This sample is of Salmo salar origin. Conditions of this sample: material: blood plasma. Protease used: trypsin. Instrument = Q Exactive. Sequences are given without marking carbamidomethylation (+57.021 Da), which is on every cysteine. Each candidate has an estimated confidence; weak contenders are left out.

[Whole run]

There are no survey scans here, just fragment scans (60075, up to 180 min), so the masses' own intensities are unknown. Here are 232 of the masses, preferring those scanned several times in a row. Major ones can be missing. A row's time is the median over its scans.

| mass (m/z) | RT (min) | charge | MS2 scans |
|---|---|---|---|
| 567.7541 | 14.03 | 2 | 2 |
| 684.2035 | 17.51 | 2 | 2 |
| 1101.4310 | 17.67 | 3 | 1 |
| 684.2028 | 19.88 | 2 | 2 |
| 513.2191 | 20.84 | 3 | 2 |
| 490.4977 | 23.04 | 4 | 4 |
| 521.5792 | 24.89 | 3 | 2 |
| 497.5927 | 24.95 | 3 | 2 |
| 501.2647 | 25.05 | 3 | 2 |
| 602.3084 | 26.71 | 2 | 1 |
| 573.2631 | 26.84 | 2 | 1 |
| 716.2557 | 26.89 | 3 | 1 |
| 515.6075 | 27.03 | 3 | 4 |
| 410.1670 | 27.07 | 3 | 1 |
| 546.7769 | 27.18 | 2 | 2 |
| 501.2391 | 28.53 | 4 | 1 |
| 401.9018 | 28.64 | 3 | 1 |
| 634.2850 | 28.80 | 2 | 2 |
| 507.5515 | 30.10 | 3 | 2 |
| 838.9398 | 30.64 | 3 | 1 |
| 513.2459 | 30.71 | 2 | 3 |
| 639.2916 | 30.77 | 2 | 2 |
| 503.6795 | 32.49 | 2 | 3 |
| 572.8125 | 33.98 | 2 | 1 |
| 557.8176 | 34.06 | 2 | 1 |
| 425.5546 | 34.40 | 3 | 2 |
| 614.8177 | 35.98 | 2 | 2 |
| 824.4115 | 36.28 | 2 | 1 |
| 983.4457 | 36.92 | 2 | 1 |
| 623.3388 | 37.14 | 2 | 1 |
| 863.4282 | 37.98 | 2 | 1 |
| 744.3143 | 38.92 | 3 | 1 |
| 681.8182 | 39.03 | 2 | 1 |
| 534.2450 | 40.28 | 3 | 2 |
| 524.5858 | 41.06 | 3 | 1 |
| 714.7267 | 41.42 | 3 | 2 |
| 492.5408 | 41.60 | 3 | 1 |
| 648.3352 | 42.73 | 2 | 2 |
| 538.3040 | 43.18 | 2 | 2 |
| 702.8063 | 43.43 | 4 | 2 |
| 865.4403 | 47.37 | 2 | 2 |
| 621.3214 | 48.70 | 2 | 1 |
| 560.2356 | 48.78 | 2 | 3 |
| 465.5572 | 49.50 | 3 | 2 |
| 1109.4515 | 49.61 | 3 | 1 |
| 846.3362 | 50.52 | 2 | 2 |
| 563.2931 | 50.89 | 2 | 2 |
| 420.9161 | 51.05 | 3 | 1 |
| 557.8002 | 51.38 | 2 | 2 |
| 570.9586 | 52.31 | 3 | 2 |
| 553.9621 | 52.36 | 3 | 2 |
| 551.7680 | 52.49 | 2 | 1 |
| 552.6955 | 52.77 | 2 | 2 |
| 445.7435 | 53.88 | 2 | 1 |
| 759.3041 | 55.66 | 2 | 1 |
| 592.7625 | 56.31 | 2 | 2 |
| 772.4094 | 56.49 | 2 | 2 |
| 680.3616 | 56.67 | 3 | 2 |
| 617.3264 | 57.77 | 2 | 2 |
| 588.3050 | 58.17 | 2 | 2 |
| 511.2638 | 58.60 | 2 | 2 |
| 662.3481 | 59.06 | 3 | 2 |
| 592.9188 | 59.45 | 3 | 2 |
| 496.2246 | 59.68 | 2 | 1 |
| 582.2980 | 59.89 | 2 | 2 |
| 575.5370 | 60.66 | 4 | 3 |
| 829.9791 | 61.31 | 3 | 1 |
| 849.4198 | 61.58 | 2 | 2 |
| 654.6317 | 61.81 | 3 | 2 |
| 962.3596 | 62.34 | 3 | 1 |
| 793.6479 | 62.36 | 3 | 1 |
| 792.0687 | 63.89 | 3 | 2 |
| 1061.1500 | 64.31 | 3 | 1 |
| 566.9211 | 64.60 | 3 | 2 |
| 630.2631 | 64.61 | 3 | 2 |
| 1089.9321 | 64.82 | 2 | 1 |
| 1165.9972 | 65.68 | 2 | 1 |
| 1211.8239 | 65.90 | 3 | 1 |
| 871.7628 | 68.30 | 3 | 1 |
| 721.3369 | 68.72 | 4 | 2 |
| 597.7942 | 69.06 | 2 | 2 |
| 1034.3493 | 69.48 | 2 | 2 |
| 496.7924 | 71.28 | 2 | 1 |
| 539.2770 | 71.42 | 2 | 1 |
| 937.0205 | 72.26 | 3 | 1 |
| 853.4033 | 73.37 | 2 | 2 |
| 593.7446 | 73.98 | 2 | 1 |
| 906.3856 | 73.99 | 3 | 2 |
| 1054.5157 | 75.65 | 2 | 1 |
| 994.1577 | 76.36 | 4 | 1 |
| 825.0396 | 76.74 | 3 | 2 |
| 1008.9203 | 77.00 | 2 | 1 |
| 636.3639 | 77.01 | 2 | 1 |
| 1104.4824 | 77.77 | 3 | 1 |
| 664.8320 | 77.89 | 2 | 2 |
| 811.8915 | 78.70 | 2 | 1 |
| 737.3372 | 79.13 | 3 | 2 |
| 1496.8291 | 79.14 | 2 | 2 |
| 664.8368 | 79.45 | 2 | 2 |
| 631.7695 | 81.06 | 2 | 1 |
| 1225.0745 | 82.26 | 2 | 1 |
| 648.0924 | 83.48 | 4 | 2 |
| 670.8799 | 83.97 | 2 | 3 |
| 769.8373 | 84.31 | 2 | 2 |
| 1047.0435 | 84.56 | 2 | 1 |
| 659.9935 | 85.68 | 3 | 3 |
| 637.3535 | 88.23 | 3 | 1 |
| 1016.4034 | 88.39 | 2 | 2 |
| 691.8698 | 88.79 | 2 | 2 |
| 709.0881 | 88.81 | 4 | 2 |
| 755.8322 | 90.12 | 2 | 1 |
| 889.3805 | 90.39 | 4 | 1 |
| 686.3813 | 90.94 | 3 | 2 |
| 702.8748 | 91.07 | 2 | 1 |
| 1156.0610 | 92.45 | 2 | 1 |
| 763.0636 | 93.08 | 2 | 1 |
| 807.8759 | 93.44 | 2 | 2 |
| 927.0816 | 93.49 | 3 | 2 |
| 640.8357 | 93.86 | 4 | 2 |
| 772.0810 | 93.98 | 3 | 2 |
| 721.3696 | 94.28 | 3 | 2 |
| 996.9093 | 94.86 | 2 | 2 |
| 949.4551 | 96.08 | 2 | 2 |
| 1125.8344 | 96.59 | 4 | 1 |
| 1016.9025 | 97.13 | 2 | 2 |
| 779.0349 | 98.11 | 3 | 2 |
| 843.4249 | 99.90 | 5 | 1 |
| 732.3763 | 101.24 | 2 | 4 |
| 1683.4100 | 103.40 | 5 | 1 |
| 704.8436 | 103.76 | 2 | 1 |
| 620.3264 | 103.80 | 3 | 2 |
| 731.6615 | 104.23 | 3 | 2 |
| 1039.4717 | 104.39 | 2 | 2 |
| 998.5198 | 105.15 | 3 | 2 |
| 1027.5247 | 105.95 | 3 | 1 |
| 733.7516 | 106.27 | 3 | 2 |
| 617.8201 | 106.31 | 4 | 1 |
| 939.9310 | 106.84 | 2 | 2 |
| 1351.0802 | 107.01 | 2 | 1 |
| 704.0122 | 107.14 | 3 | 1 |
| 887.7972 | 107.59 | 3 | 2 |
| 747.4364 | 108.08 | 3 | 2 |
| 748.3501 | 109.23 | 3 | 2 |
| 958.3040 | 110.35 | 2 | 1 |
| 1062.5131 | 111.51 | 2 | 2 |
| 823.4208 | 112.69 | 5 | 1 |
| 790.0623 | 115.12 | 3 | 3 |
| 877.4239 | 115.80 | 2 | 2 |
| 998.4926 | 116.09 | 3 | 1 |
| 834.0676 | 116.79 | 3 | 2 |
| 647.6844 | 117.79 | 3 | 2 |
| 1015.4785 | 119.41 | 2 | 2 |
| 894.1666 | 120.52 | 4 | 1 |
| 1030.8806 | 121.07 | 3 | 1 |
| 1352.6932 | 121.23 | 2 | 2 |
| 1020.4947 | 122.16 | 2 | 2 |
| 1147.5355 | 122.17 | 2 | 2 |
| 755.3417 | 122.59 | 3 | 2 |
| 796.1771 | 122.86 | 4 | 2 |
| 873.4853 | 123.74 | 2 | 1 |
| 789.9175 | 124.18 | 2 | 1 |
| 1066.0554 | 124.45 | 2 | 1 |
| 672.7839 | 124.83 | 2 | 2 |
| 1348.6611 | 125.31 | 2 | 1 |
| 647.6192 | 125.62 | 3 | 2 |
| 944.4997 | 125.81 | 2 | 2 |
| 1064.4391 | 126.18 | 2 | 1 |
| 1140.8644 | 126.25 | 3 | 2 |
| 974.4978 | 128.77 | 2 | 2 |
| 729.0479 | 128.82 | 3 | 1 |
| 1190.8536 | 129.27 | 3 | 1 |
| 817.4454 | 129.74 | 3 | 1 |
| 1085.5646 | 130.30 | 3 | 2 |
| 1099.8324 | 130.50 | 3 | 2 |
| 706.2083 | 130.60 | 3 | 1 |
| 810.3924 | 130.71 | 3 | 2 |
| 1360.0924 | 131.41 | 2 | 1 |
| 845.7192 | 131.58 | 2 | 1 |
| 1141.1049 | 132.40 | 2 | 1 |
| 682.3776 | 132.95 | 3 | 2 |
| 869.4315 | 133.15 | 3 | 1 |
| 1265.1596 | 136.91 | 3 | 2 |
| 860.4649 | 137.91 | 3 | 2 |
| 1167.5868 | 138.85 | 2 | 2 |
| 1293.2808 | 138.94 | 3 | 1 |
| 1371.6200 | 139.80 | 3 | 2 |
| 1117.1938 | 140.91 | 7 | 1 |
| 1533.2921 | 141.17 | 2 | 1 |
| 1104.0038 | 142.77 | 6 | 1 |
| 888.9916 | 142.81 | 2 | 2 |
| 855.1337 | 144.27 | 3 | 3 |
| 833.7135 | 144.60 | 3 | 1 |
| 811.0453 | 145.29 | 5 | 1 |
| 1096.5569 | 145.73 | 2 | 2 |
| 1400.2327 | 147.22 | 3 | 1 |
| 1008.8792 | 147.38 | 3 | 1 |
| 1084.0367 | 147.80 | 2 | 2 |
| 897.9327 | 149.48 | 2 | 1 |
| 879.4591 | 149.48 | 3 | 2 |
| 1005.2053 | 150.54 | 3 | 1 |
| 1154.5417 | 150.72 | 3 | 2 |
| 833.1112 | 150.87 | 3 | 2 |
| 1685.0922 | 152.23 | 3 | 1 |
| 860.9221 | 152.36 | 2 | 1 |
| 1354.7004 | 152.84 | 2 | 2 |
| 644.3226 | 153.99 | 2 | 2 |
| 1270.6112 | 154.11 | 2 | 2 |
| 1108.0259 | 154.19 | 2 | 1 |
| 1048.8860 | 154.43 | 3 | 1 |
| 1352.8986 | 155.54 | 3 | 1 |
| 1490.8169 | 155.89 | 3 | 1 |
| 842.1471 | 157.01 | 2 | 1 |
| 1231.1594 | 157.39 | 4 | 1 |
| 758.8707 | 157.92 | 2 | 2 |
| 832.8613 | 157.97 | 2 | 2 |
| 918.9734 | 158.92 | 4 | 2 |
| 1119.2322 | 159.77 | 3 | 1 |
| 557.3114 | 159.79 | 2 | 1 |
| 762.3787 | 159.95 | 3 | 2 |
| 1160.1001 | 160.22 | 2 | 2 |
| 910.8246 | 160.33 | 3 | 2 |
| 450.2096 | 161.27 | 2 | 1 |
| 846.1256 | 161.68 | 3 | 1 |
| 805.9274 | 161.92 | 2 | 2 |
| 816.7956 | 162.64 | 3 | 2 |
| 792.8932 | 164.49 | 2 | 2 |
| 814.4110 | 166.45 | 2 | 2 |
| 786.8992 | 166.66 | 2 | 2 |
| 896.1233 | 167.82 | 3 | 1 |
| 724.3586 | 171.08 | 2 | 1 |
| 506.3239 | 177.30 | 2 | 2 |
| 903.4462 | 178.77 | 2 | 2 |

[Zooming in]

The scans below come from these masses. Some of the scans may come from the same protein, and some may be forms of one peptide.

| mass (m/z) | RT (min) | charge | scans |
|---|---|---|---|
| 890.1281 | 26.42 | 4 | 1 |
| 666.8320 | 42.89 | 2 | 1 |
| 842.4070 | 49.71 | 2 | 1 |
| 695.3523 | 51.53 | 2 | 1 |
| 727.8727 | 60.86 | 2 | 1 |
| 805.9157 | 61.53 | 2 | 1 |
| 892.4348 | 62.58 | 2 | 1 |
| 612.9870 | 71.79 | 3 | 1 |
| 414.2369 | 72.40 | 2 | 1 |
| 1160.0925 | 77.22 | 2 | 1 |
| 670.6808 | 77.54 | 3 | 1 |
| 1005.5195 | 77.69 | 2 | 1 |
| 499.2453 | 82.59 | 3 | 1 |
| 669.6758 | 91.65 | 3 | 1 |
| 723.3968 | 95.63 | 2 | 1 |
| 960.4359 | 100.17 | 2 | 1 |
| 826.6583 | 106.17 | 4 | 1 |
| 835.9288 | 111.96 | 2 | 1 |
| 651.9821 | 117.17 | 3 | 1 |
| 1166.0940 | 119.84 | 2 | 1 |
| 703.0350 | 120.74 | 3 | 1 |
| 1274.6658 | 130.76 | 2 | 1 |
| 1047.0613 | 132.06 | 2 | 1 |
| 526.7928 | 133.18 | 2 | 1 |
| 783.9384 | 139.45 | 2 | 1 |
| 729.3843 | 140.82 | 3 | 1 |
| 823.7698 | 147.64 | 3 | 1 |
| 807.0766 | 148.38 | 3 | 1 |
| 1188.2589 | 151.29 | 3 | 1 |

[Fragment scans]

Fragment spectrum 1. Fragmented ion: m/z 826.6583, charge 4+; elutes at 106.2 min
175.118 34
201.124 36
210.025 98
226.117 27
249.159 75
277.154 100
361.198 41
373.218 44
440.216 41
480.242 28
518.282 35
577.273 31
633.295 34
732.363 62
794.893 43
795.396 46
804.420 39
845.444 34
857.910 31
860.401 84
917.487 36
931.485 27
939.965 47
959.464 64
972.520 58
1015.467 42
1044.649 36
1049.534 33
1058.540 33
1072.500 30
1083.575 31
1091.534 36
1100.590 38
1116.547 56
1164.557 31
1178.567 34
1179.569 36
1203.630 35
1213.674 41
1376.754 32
Rank 1: RQEYPWVVTISVEVGNEHSSCMGALVTPR as its M+2 isotope, probability 0.90
Peak annotations: y1 175.118, y3 373.218, y10 1091.534, y11 1178.567, y16²⁺ 857.910, y19²⁺ 1015.467, b4 577.273, b6 860.401, b7 959.464, b7²⁺ 480.242, b8 1058.540, y11 13C 1179.569

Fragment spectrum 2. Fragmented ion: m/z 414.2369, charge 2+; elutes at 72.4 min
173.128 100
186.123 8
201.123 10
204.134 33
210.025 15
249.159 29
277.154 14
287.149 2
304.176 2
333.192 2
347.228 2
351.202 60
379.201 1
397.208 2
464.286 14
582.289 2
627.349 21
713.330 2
Rank 1: SLYIFGK, probability 0.99
Peak annotations: y2 204.134, y3 351.202, y4 464.286, y5 627.349, b2 201.123, y2-H2O 186.123, y3-H2O 333.192, a2 173.128, int LY-CO 249.159, int LY 277.154

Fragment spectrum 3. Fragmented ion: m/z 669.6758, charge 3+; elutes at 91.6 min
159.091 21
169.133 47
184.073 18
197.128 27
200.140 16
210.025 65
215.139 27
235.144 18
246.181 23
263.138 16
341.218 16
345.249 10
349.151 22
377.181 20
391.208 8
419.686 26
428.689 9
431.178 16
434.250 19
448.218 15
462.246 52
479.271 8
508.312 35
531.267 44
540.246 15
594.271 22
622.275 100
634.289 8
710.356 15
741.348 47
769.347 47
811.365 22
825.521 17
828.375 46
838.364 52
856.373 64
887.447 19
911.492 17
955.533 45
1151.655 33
Rank 1: RSFACFSPVANYVYVVK, probability 0.99
Peak annotations: y2 246.181, y3 345.249, y4 508.312, y8 955.533, y10 1151.655, b3 391.208, b4 462.246, b5 622.275, b6 769.347, b7 856.373, b7²⁺ 428.689, b7-H2O 838.364, b7-H2O²⁺ 419.686, b13-H2O²⁺ 741.348, a4 434.250, a7 828.375, int PV-CO 169.133, int PV 197.128, int YV-CO 235.144, int YV 263.138, int ANY 349.151, int NYV 377.181, int VANY 448.218, int NYVY 540.246

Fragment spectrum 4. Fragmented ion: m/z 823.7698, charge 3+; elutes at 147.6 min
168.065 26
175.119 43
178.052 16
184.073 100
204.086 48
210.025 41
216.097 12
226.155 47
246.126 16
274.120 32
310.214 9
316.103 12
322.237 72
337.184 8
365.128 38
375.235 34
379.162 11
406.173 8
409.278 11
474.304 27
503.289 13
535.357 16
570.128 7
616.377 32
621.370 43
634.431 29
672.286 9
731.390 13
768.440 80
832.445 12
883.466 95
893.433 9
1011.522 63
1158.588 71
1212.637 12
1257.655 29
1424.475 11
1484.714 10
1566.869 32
Rank 1: GFCIAEPKPLVVFQDFFVSLR, probability 0.99
Peak annotations: y1 175.119, y3 375.235, y4 474.304, y5 621.370, y6 768.440, y7 883.466, y8 1011.522, y9 1158.588, y10 1257.655, y13 1566.869, b3 365.128, b11 1212.637, int PK 226.155, int CI-CO 246.126, int CI 274.120, int PLV 310.214, int PLVV 409.278, int PKPLV 535.357, int PKPLVV 634.431

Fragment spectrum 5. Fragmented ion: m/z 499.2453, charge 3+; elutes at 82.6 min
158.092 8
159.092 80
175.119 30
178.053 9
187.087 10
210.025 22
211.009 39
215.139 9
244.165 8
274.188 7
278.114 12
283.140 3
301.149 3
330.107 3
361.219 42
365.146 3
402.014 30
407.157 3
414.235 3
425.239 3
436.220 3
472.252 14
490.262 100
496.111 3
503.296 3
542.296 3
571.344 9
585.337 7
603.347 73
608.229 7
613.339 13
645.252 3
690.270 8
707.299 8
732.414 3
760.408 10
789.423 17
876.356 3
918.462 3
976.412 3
Rank 1: VSNYNEWIESVR, probability 0.99
Peak annotations: y1 175.119, y2 274.188, y3 361.219, y4 490.262, y5 603.347, y6 789.423, y7 918.462, b3 301.149, b6 707.299, y1-NH3 158.092, y4-H2O 472.252, y5-H2O 585.337, b3-H2O 283.140, b6-NH3 690.270, b7-NH3 876.356, int NY 278.114, int SNY 365.146, int YNE 407.157, Imm-W 159.092

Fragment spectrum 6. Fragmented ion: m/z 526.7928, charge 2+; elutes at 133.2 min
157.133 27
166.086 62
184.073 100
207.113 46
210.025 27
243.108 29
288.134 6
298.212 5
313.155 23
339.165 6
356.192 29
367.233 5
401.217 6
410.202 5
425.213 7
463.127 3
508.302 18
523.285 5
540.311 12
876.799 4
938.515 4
Rank 1: ALINQISFF, probability 0.99
Peak annotations: y1 166.086, y2 313.155, b3 298.212, b5 540.311, b5-NH3 523.285, a2 157.133, int INQ 356.192

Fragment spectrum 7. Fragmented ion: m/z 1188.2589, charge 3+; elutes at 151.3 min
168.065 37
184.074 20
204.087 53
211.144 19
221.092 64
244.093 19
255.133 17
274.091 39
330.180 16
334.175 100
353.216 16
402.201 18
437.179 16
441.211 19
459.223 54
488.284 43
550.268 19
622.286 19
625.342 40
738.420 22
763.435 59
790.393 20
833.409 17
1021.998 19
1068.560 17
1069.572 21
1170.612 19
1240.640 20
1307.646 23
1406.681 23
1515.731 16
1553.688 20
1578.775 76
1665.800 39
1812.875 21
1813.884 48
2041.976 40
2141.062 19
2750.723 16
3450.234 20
Rank 1: YGILSFASEVNEIVDIFSPSSHSDMVLHNLNK, probability 0.90
Peak annotations: y4 488.284, y5 625.342, y6 738.420, y10 1170.612, y11 1307.646, y14 1578.775, y15 1665.800, y15²⁺ 833.409, y16 1812.875, b2 221.092, b3 334.175, b13-NH3 1406.681, int NE 244.093

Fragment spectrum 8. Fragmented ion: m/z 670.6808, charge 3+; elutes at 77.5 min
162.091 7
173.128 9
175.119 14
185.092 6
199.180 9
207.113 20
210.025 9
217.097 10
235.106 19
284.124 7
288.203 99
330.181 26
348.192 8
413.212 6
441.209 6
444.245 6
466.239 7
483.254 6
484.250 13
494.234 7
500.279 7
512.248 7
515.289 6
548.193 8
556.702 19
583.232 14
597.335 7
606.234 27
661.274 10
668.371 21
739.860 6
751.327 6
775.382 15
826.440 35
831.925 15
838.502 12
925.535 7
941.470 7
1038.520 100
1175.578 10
Rank 1: FSILATTTHPDGTPAPDLR, probability 0.99
Peak annotations: y1 175.119, y2 288.203, y4 500.279, y6 668.371, y8 826.440, y9 941.470, y10 1038.520, y11 1175.578, y14²⁺ 739.860, y15²⁺ 775.382, y16²⁺ 831.925, b2 235.106, b3 348.192, y4-NH3 483.254, b2-H2O 217.097, b3-H2O 330.181, a2 207.113, int APD 284.124, int TTTH 441.209

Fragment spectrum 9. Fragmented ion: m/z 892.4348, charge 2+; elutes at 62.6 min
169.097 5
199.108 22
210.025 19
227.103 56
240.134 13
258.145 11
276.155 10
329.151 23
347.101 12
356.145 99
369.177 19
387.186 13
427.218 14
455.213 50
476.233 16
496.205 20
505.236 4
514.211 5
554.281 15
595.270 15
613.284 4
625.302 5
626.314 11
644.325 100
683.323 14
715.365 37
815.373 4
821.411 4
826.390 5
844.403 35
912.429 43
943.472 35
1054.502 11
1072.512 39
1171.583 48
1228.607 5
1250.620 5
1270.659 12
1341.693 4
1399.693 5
Rank 1: SAPEEVVEVEAPAAEEK, probability 0.99
Peak annotations: y2 276.155, y4 476.233, y6 644.325, y7 715.365, y8 844.403, y9 943.472, y10 1072.512, y11 1171.583, y12 1270.659, y13 1399.693, b5 514.211, b6 613.284, y2-H2O 258.145, y3-H2O 387.186, y6-H2O 626.314, y8-H2O 826.390, y10-H2O 1054.502, b5-H2O 496.205, b6-H2O 595.270, int AP 169.097, int PE-CO 199.108, int PE 227.103, int APA 240.134, int PEE 356.145, int EAPA 369.177, int PEEV 455.213, int PEEVV 554.281, int PEEVVE 683.323

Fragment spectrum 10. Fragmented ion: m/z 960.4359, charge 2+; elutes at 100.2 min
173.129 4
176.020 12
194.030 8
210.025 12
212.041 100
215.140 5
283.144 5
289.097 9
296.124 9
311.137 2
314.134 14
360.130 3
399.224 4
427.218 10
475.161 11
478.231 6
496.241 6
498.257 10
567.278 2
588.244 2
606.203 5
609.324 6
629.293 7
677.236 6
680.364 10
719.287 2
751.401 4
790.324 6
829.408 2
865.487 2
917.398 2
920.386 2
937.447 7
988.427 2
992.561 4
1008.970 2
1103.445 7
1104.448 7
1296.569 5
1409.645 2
Rank 1: YFAEITEEPQCVMFR, probability 0.65
Peak annotations: y7 937.447, y10 1296.569, y11 1409.645, b2 311.137, a2 283.144

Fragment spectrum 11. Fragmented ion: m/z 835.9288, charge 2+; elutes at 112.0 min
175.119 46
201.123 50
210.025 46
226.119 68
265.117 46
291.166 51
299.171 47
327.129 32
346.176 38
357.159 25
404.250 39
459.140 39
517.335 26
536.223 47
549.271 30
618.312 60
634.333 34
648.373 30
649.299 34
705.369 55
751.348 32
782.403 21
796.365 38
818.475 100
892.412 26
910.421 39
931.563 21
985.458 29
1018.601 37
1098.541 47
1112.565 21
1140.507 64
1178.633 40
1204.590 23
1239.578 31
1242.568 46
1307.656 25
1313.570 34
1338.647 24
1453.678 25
Rank 1: VTYECSLGLMLLGSK, probability 0.99
Peak annotations: y3 291.166, y4 404.250, y5 517.335, y6 648.373, y8 818.475, y9 931.563, y10 1018.601, y11 1178.633, y12 1307.656, b2 201.123, b3-H2O 346.176
Apparently also in the isolation window: VDGITPDNLKDVVTENFLCSGGR, 3+, precursor 836.08. Ions: y1 175.119, y5 536.223, y8 910.421, y10 1140.507, y11 1239.578, y12 1338.647, y13 1453.678

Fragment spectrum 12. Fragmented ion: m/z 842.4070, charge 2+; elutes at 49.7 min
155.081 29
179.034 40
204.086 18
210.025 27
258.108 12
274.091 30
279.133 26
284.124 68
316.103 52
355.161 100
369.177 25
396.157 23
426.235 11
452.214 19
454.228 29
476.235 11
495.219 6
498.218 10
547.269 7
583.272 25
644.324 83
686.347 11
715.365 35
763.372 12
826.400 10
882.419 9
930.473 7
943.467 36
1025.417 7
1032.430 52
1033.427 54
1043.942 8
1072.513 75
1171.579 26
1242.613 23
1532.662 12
Rank 1: SAPGEAVEVEAPAAEEK, probability 0.99
Peak annotations: y4 476.235, y5 547.269, y6 644.324, y7 715.365, y9 943.467, y10 1072.513, y11 1171.579, y12 1242.613, y15²⁺ 763.372, y8-H2O 826.400, b6-H2O 495.219, int GEA 258.108, int PGE 284.124, int APGE 355.161, int EAPA 369.177, int PGEAV 454.228, int PAAEE 498.218, int PGEAVE 583.272

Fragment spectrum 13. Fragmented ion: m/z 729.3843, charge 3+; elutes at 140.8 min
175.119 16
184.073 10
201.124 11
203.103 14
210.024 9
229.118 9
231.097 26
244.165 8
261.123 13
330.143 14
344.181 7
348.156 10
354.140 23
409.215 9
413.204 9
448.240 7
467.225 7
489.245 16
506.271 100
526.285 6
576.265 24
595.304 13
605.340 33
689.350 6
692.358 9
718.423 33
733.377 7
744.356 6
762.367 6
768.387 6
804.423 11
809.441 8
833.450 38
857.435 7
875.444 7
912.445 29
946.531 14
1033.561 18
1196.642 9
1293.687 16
Rank 1: TELTTFSLPYSLDLVPSFR, probability 0.99
Peak annotations: y1 175.119, y3 409.215, y4 506.271, y5 605.340, y6 718.423, y7 833.450, y8 946.531, y9 1033.561, y11 1293.687, b2 231.097, b3 344.181, y4-NH3 489.245, b7-H2O 762.367, b8-H2O 875.444, a2 203.103, int SL 201.124, int LD 229.118, int PY 261.123, int PYS-H2O 330.143, int PYS 348.156, int PYSLD 576.265, int PYSLDL 689.350

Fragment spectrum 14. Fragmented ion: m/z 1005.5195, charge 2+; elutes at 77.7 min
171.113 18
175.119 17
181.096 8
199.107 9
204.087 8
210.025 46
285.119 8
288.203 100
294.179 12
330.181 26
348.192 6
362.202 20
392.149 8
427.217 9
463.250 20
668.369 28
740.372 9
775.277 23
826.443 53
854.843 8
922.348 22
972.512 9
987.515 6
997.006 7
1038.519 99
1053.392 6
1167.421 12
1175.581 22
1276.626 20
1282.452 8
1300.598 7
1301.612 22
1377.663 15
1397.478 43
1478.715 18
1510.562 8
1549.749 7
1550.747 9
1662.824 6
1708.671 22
The same neutral mass as scan 8, in a different charge state and at about the same time. Shared peaks include scan 8's b3, y1, y2, y6, y8, y10 and y11.
Rank 1: FSILATTTHPDGTPAPDLR, probability 0.99
Peak annotations: y1 175.119, y2 288.203, y6 668.369, y8 826.443, y10 1038.519, y11 1175.581, y12 1276.626, y13 1377.663, y14 1478.715, y15 1549.749, y16 1662.824, b3 348.192, b9 972.512, b3-H2O 330.181, parent-NH3²⁺ 997.006, int TP-CO 171.113, int TP-H2O 181.096, int TP 199.107, y15 13C 1550.747

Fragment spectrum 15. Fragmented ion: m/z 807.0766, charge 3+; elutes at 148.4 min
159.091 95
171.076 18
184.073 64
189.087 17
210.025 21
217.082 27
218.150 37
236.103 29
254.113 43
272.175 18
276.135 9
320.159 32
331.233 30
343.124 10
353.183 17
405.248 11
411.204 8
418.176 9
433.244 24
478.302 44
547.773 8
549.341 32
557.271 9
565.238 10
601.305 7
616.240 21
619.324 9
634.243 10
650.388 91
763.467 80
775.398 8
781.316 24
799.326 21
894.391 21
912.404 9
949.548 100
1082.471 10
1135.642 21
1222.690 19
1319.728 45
Rank 1: TDGSYGAFLSTPSSVWLTAFIAK, probability 0.99
Peak annotations: y2 218.150, y3 331.233, y4 478.302, y5 549.341, y6 650.388, y7 763.467, y8 949.548, y10 1135.642, y11 1222.690, y12 1319.728, b2 217.082, b8 799.326, b9 912.404, b4-H2O 343.124, b7-H2O 634.243, b8-H2O 781.316, b9-H2O 894.391, b11-H2O 1082.471, a2 189.087, int GAF 276.135, int TAF 320.159, int LTAF 433.244, int PSSVW 557.271, Imm-W 159.091

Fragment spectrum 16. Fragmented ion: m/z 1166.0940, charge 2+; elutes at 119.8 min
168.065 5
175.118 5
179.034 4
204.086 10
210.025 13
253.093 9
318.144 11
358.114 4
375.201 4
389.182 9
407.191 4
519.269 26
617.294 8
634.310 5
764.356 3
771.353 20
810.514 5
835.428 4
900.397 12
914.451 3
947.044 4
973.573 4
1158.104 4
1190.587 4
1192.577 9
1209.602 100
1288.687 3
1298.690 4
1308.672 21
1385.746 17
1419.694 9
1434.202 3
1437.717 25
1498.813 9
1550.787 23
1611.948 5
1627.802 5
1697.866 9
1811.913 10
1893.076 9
Rank 1: FTSALNFIEVPLVEHDLCAR, probability 0.99
Peak annotations: y1 175.118, y4 519.269, y6 771.353, y7 900.397, y10 1209.602, y11 1308.672, y12 1437.717, y13 1550.787, y15 1811.913, b4 407.191, b6 634.310, b15 1697.866, y10-NH3 1192.577, y12-H2O 1419.694, b3-H2O 318.144, b4-H2O 389.182, b6-NH3 617.294, b7-NH3 764.356, int HD 253.093, int LNF 375.201

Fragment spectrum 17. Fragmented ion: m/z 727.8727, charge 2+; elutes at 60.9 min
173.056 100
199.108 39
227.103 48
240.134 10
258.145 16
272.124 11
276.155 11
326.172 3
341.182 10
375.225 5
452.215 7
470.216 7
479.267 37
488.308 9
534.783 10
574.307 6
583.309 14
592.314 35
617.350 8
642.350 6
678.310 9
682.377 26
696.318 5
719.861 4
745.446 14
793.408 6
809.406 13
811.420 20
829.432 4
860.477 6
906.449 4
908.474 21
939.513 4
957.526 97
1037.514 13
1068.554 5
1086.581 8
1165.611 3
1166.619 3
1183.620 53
Rank 1: no peptide assigned

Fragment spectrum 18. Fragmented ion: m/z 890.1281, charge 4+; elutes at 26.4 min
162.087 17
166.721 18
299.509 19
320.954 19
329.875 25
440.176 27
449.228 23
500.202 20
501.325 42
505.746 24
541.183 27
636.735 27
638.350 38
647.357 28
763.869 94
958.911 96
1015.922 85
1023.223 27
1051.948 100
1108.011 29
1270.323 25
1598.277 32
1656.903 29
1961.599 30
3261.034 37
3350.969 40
Rank 1: HCDQPSTATNCAIAN[+0.9840]GGCDHECQNNKDGLRR, probability 0.20; or HCDQPSTATNCAIANGGCDHECQNNKDGLRR as its M+1 isotope, probability 0.10; or HCDQPSTATNCAIANGGCDHECQNN[+0.9840]KDGLRR, probability 0.10; or HCDQPSTATNCAIANGGCDHECQN[+0.9840]NKDGLRR, probability 0.10
Peak annotations for the leading candidate: y4 501.325, y12²⁺ 763.869, y17²⁺ 1015.922, y19²⁺ 1108.011, b4 541.183, b11²⁺ 636.735, b8-H2O²⁺ 440.176

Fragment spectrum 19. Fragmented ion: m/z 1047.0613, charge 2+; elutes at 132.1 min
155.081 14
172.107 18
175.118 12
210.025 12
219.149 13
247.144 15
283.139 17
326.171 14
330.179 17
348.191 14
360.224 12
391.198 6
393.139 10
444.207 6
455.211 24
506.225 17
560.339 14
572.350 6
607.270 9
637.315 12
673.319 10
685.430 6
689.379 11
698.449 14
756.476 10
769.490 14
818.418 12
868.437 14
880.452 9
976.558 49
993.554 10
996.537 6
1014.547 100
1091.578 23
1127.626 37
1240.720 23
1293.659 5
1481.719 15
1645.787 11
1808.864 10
Rank 1: VFTLDNYLLPVEESINVK, probability 0.99
Peak annotations: y3 360.224, y5 560.339, y6 689.379, y7 818.418, y9 1014.547, y10 1127.626, y11 1240.720, b2 247.144, b3 348.191, y9-H2O 996.537, b3-H2O 330.179, b6-NH3 673.319, a2 219.149, int PVE 326.171, int NYL 391.198, int DNY 393.139, int TLDN 444.207, int PVEE 455.211, int LDNY 506.225

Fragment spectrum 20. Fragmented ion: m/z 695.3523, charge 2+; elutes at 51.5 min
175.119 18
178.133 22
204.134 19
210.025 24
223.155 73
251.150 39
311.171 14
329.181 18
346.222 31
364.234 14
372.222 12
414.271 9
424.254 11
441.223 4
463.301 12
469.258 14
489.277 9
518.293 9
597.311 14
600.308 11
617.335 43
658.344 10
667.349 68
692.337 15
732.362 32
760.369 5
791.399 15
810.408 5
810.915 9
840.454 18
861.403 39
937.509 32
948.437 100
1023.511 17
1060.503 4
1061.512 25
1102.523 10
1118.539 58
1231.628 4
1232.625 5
Rank 1: GTLGLSEDQSNIR, probability 0.99
Peak annotations: y1 175.119, y4 489.277, y5 617.335, y6 732.362, y7 861.403, y8 948.437, y9 1061.512, y10 1118.539, y11 1231.628, b4 329.181, b7 658.344, y5-NH3 600.308, b4-H2O 311.171, b5-H2O 424.254, y11 13C 1232.625

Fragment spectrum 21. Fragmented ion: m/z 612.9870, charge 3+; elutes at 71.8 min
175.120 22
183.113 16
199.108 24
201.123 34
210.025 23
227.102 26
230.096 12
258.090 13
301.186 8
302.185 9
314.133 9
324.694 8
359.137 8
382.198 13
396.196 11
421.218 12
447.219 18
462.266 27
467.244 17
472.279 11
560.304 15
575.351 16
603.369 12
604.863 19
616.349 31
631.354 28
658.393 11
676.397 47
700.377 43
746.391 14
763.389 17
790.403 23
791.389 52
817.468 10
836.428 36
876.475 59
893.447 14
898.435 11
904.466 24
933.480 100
Rank 1: YTRPICIPCTISSIR, probability 0.99
Peak annotations: y1 175.120, y4 462.266, y5 575.351, y6 676.397, y7 836.428, y8 933.480, y8²⁺ 467.244, b3 421.218, b5 631.354, b6 791.389, b6²⁺ 396.196, b7 904.466, y6-H2O 658.393, a6 763.389, a7 876.475, int IS-H2O 183.113, int IS 201.123, int PC-CO 230.096, int PC 258.090, int PCT 359.137

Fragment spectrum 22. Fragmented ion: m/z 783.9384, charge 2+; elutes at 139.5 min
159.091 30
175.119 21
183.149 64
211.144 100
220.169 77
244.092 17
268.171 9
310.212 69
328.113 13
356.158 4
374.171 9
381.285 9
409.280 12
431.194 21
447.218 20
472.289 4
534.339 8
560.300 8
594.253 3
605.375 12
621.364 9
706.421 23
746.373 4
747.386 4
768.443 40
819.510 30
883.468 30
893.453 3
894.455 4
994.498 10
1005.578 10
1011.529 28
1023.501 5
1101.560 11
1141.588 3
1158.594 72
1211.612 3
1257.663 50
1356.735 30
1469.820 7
Compared with scan 4, the neutral mass is about 902.43 Da lighter. The peaks in common include scan 4's y1, y5, y6, y7, y8, y9 and y10. Shifted by that mass: that scan's b11 to 310.212 (b3 here).
Rank 1: PLVVFQDFFVSLR, probability 0.99
Peak annotations: y1 175.119, y5 621.364, y6 768.443, y7 883.468, y8 1011.529, y9 1158.594, y10 1257.663, y11 1356.735, y12 1469.820, b2 211.144, b3 310.212, b4 409.280, y8-NH3 994.498, a2 183.149, a4 381.285, int QD 244.092

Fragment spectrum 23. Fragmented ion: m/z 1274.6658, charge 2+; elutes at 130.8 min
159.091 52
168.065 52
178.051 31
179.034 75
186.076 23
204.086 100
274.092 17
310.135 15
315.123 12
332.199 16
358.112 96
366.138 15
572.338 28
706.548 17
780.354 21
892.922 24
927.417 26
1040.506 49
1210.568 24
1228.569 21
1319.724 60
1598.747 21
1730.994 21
Rank 1: KTDGSYGAFLSTPSSVWLTAFIAK as its M+1 isotope, probability 0.90
Peak annotations: y12 1319.724, b8 780.354, b9 927.417, b10 1040.506, b12 1228.569, b16 1598.747, b17²⁺ 892.922, b12-H2O 1210.568, Imm-W 159.091

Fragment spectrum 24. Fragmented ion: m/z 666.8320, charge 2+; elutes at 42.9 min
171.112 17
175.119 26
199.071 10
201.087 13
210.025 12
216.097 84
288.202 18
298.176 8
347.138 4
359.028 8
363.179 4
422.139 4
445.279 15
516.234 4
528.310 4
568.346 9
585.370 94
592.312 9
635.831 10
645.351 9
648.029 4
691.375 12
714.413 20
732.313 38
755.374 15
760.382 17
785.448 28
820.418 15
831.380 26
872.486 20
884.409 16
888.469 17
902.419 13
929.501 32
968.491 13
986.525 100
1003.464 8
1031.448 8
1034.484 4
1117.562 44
Rank 1: TNMGGSAEPTVIR, probability 0.99
Peak annotations: y1 175.119, y2 288.202, y5 585.370, y6 714.413, y7 785.448, y8 872.486, y9 929.501, y10 986.525, y11 1117.562, b2 216.097, b3 347.138, y5-NH3 568.346, b2-NH3 199.071, int AE 201.087, int PTV 298.176

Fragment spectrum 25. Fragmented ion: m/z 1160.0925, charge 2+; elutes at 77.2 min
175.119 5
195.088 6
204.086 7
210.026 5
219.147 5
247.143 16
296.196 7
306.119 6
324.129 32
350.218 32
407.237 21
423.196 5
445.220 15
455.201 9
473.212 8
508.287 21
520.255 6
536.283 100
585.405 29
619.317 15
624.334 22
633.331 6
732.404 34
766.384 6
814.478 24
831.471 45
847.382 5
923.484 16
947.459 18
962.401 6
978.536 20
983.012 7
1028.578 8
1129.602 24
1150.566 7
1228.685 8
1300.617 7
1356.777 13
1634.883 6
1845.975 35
Rank 1: TFSHPNYDKVTVDNDIALLR as its M+1 isotope, probability 0.99
Peak annotations: y1 175.119, y5 585.405, y7 814.478, y9 1028.578, y10 1129.602, y11 1228.685, y12 1356.777, y14 1634.883, y16 1845.975, y16²⁺ 923.484, b4 473.212, b7 847.382, b8 962.401, y17-H2O²⁺ 983.012, b4-H2O 455.201, a4 445.220, parent-H2O²⁺ 1150.566

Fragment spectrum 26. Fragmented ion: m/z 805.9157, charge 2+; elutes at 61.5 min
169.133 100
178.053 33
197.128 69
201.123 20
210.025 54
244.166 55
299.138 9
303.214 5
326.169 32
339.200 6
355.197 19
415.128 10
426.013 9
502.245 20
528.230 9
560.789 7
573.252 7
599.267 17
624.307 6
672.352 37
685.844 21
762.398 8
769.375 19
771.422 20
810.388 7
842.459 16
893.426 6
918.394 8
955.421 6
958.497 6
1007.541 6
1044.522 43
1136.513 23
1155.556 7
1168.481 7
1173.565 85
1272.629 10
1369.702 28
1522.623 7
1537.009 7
Rank 1: AAVPVESDAVAVEEPK, probability 0.99
Peak annotations: y2 244.166, y4 502.245, y6 672.352, y7 771.422, y8 842.459, y10 1044.522, y11 1173.565, y12 1272.629, y13 1369.702, b4 339.200, b8 769.375, y3-H2O 355.197, y11-H2O 1155.556, int VP-CO 169.133, int VP 197.128, int PVE 326.169, int PVESD 528.230, int PVESDA 599.267

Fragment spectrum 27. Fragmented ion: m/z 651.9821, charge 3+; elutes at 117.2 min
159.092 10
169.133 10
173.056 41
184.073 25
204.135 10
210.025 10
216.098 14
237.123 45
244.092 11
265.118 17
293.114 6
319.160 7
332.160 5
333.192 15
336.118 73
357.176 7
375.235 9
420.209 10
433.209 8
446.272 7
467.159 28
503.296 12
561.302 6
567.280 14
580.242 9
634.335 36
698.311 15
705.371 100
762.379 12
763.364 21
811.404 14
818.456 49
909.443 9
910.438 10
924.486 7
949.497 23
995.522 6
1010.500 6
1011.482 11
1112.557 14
Rank 1: NELEDTQQAIIMFTDGK as its M+1 isotope, probability 0.99
Peak annotations: y2 204.135, y3 319.160, y4 420.209, y5 567.280, y6 698.311, y7 811.404, y8 924.486, y9 995.522, b2 244.092, b3 357.176, a2 216.098

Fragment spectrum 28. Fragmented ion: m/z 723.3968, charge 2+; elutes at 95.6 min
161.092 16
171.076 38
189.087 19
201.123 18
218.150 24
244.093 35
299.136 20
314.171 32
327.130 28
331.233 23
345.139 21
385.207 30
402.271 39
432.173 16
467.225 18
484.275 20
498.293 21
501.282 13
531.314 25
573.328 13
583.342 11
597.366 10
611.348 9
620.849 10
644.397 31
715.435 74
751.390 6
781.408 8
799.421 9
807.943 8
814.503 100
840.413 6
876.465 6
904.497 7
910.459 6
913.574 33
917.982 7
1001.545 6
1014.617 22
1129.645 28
Rank 1: STQDTVVALEALAK, probability 0.99
Peak annotations: y2 218.150, y3 331.233, y4 402.271, y5 531.314, y6 644.397, y7 715.435, y8 814.503, y9 913.574, y10 1014.617, y11 1129.645, b2 189.087, b4 432.173, y2-NH3 201.123, b2-H2O 171.076, b3-H2O 299.136, a2 161.092, int QD 244.093, int ALE 314.171, int TQD-H2O 327.130, int TQD 345.139, int ALEA 385.207

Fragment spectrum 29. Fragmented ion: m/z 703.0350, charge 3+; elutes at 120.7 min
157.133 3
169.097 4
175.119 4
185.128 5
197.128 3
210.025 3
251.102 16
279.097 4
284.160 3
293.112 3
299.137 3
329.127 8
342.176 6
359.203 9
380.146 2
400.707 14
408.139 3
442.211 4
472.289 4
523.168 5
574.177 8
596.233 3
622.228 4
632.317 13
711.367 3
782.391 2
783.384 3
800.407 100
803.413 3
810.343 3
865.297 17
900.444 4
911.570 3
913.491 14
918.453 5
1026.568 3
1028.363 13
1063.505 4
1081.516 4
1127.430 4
Rank 1: LASPVSFSEYILPACLPSR, probability 0.99
Peak annotations: y1 175.119, y3 359.203, y4 472.289, y5 632.317, y7 800.407, y7²⁺ 400.707, y8 913.491, y9 1026.568, b2 185.128, b9 918.453, b10 1081.516, y3-NH3 342.176, y7-H2O 782.391, y7-NH3 783.384, b9-H2O 900.444, b10-H2O 1063.505, a2 157.133, int PA 169.097, int PV 197.128, int SPV 284.160, int EY 293.112, int PAC 329.127, int SEY 380.146, int LPAC 442.211

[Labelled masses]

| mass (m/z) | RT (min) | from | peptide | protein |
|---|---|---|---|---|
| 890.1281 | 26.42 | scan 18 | HCDQPSTATNCAIAN[+0.9840]GGCDHECQNNKDGLRR (only a guess) | proc, if the peptide is right |
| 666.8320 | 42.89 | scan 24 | TNMGGSAEPTVIR | C3/C5 convertase (A0A1S3LZP4) |
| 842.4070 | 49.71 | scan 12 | SAPGEAVEVEAPAAEEK | a variant or close relative of ISP2 |
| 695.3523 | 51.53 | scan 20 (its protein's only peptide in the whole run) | GTLGLSEDQSNIR | Protein HEG isoform X1 (A0A1S3NZ72) (rests on one peptide) |
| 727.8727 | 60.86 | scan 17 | unknown | - |
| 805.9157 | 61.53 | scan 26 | AAVPVESDAVAVEEPK | ISP2 |
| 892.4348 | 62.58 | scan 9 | SAPEEVVEVEAPAAEEK | ISP2 |
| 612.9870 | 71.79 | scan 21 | YTRPICIPCTISSIR | C3/C5 convertase (A0A1S3LZP4) |
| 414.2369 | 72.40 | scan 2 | SLYIFGK | Saxitoxin and tetrodotoxin-binding protein 2 (A0A1S3RTD1) |
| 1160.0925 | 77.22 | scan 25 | TFSHPNYDKVTVDNDIALLR as its M+1 isotope | proc |
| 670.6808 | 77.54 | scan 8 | FSILATTTHPDGTPAPDLR | Complement C4-B (A0A1S3NRS7) |
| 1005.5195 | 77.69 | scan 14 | FSILATTTHPDGTPAPDLR | Complement C4-B (A0A1S3NRS7) |
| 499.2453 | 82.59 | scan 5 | VSNYNEWIESVR | proc |
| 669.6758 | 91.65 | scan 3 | RSFACFSPVANYVYVVK | Complement C4-B (A0A1S3NRS7) |
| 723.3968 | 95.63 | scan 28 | STQDTVVALEALAK | Complement C4-B (A0A1S3NRS7) |
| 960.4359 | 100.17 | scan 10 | YFAEITEEPQCVMFR (uncertain) | Complement C4-B (A0A1S3NRS7), if the peptide is right |
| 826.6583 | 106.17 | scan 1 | RQEYPWVVTISVEVGNEHSSCMGALVTPR as its M+2 isotope | C3/C5 convertase (A0A1S3LZP4) |
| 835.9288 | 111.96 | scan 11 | VTYECSLGLMLLGSK | C3/C5 convertase (A0A1S3LZP4) |
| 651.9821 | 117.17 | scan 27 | NELEDTQQAIIMFTDGK as its M+1 isotope | C3/C5 convertase (A0A1S3LZP4) |
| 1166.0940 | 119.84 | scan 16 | FTSALNFIEVPLVEHDLCAR | proc |
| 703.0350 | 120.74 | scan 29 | LASPVSFSEYILPACLPSR | proc |
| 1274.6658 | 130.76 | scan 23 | KTDGSYGAFLSTPSSVWLTAFIAK as its M+1 isotope | Complement C4-B (A0A1S3NRS7) |
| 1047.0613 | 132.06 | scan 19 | VFTLDNYLLPVEESINVK | Complement C4-B (A0A1S3NRS7) |
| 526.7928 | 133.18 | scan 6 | ALINQISFF | C3/C5 convertase (A0A1S3LZP4) |
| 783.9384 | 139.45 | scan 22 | PLVVFQDFFVSLR | Complement C4-B (A0A1S3NRS7) |
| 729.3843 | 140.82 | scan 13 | TELTTFSLPYSLDLVPSFR | Complement C4-B (A0A1S3NRS7) |
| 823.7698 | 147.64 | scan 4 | GFCIAEPKPLVVFQDFFVSLR | Complement C4-B (A0A1S3NRS7) |
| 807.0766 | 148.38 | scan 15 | TDGSYGAFLSTPSSVWLTAFIAK | Complement C4-B (A0A1S3NRS7) |
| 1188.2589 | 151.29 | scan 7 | YGILSFASEVNEIVDIFSPSSHSDMVLHNLNK | C3/C5 convertase (A0A1S3LZP4) |

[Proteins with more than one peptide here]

- Scans 1, 6, 7, 11, 21, 24 and 27: 7 peptides of C3/C5 convertase (LOC106569366, A0A1S3LZP4). These scans cover residues 175-189, 282-290, 296-327, 358-387, 475-503 and 574-588 of its 753 residues.
- Scans 3, 4, 8, 13, 14, 15, 19, 22, 23 and 28: 9 peptides of Complement C4-B (LOC106581002, A0A1S3NRS7). These scans cover residues 153-170, 371-389, 515-533, 813-833, 1050-1073, 1279-1292 and 1583-1599 of its 1716 residues. Scan 10 may belong here too.
- Scans 5, 16, 25 and 29: 4 peptides of Vitamin K-dependent protein C (proc, A0A1S3LUK3). These scans cover residues 267-305, 334-353 and 416-427 of its 429 residues. Scan 18 may belong here too.
- Scans 9, 12 and 26: 3 peptides of Type-2 ice-structuring protein (ISP2, B5X7T8) or of its close relatives.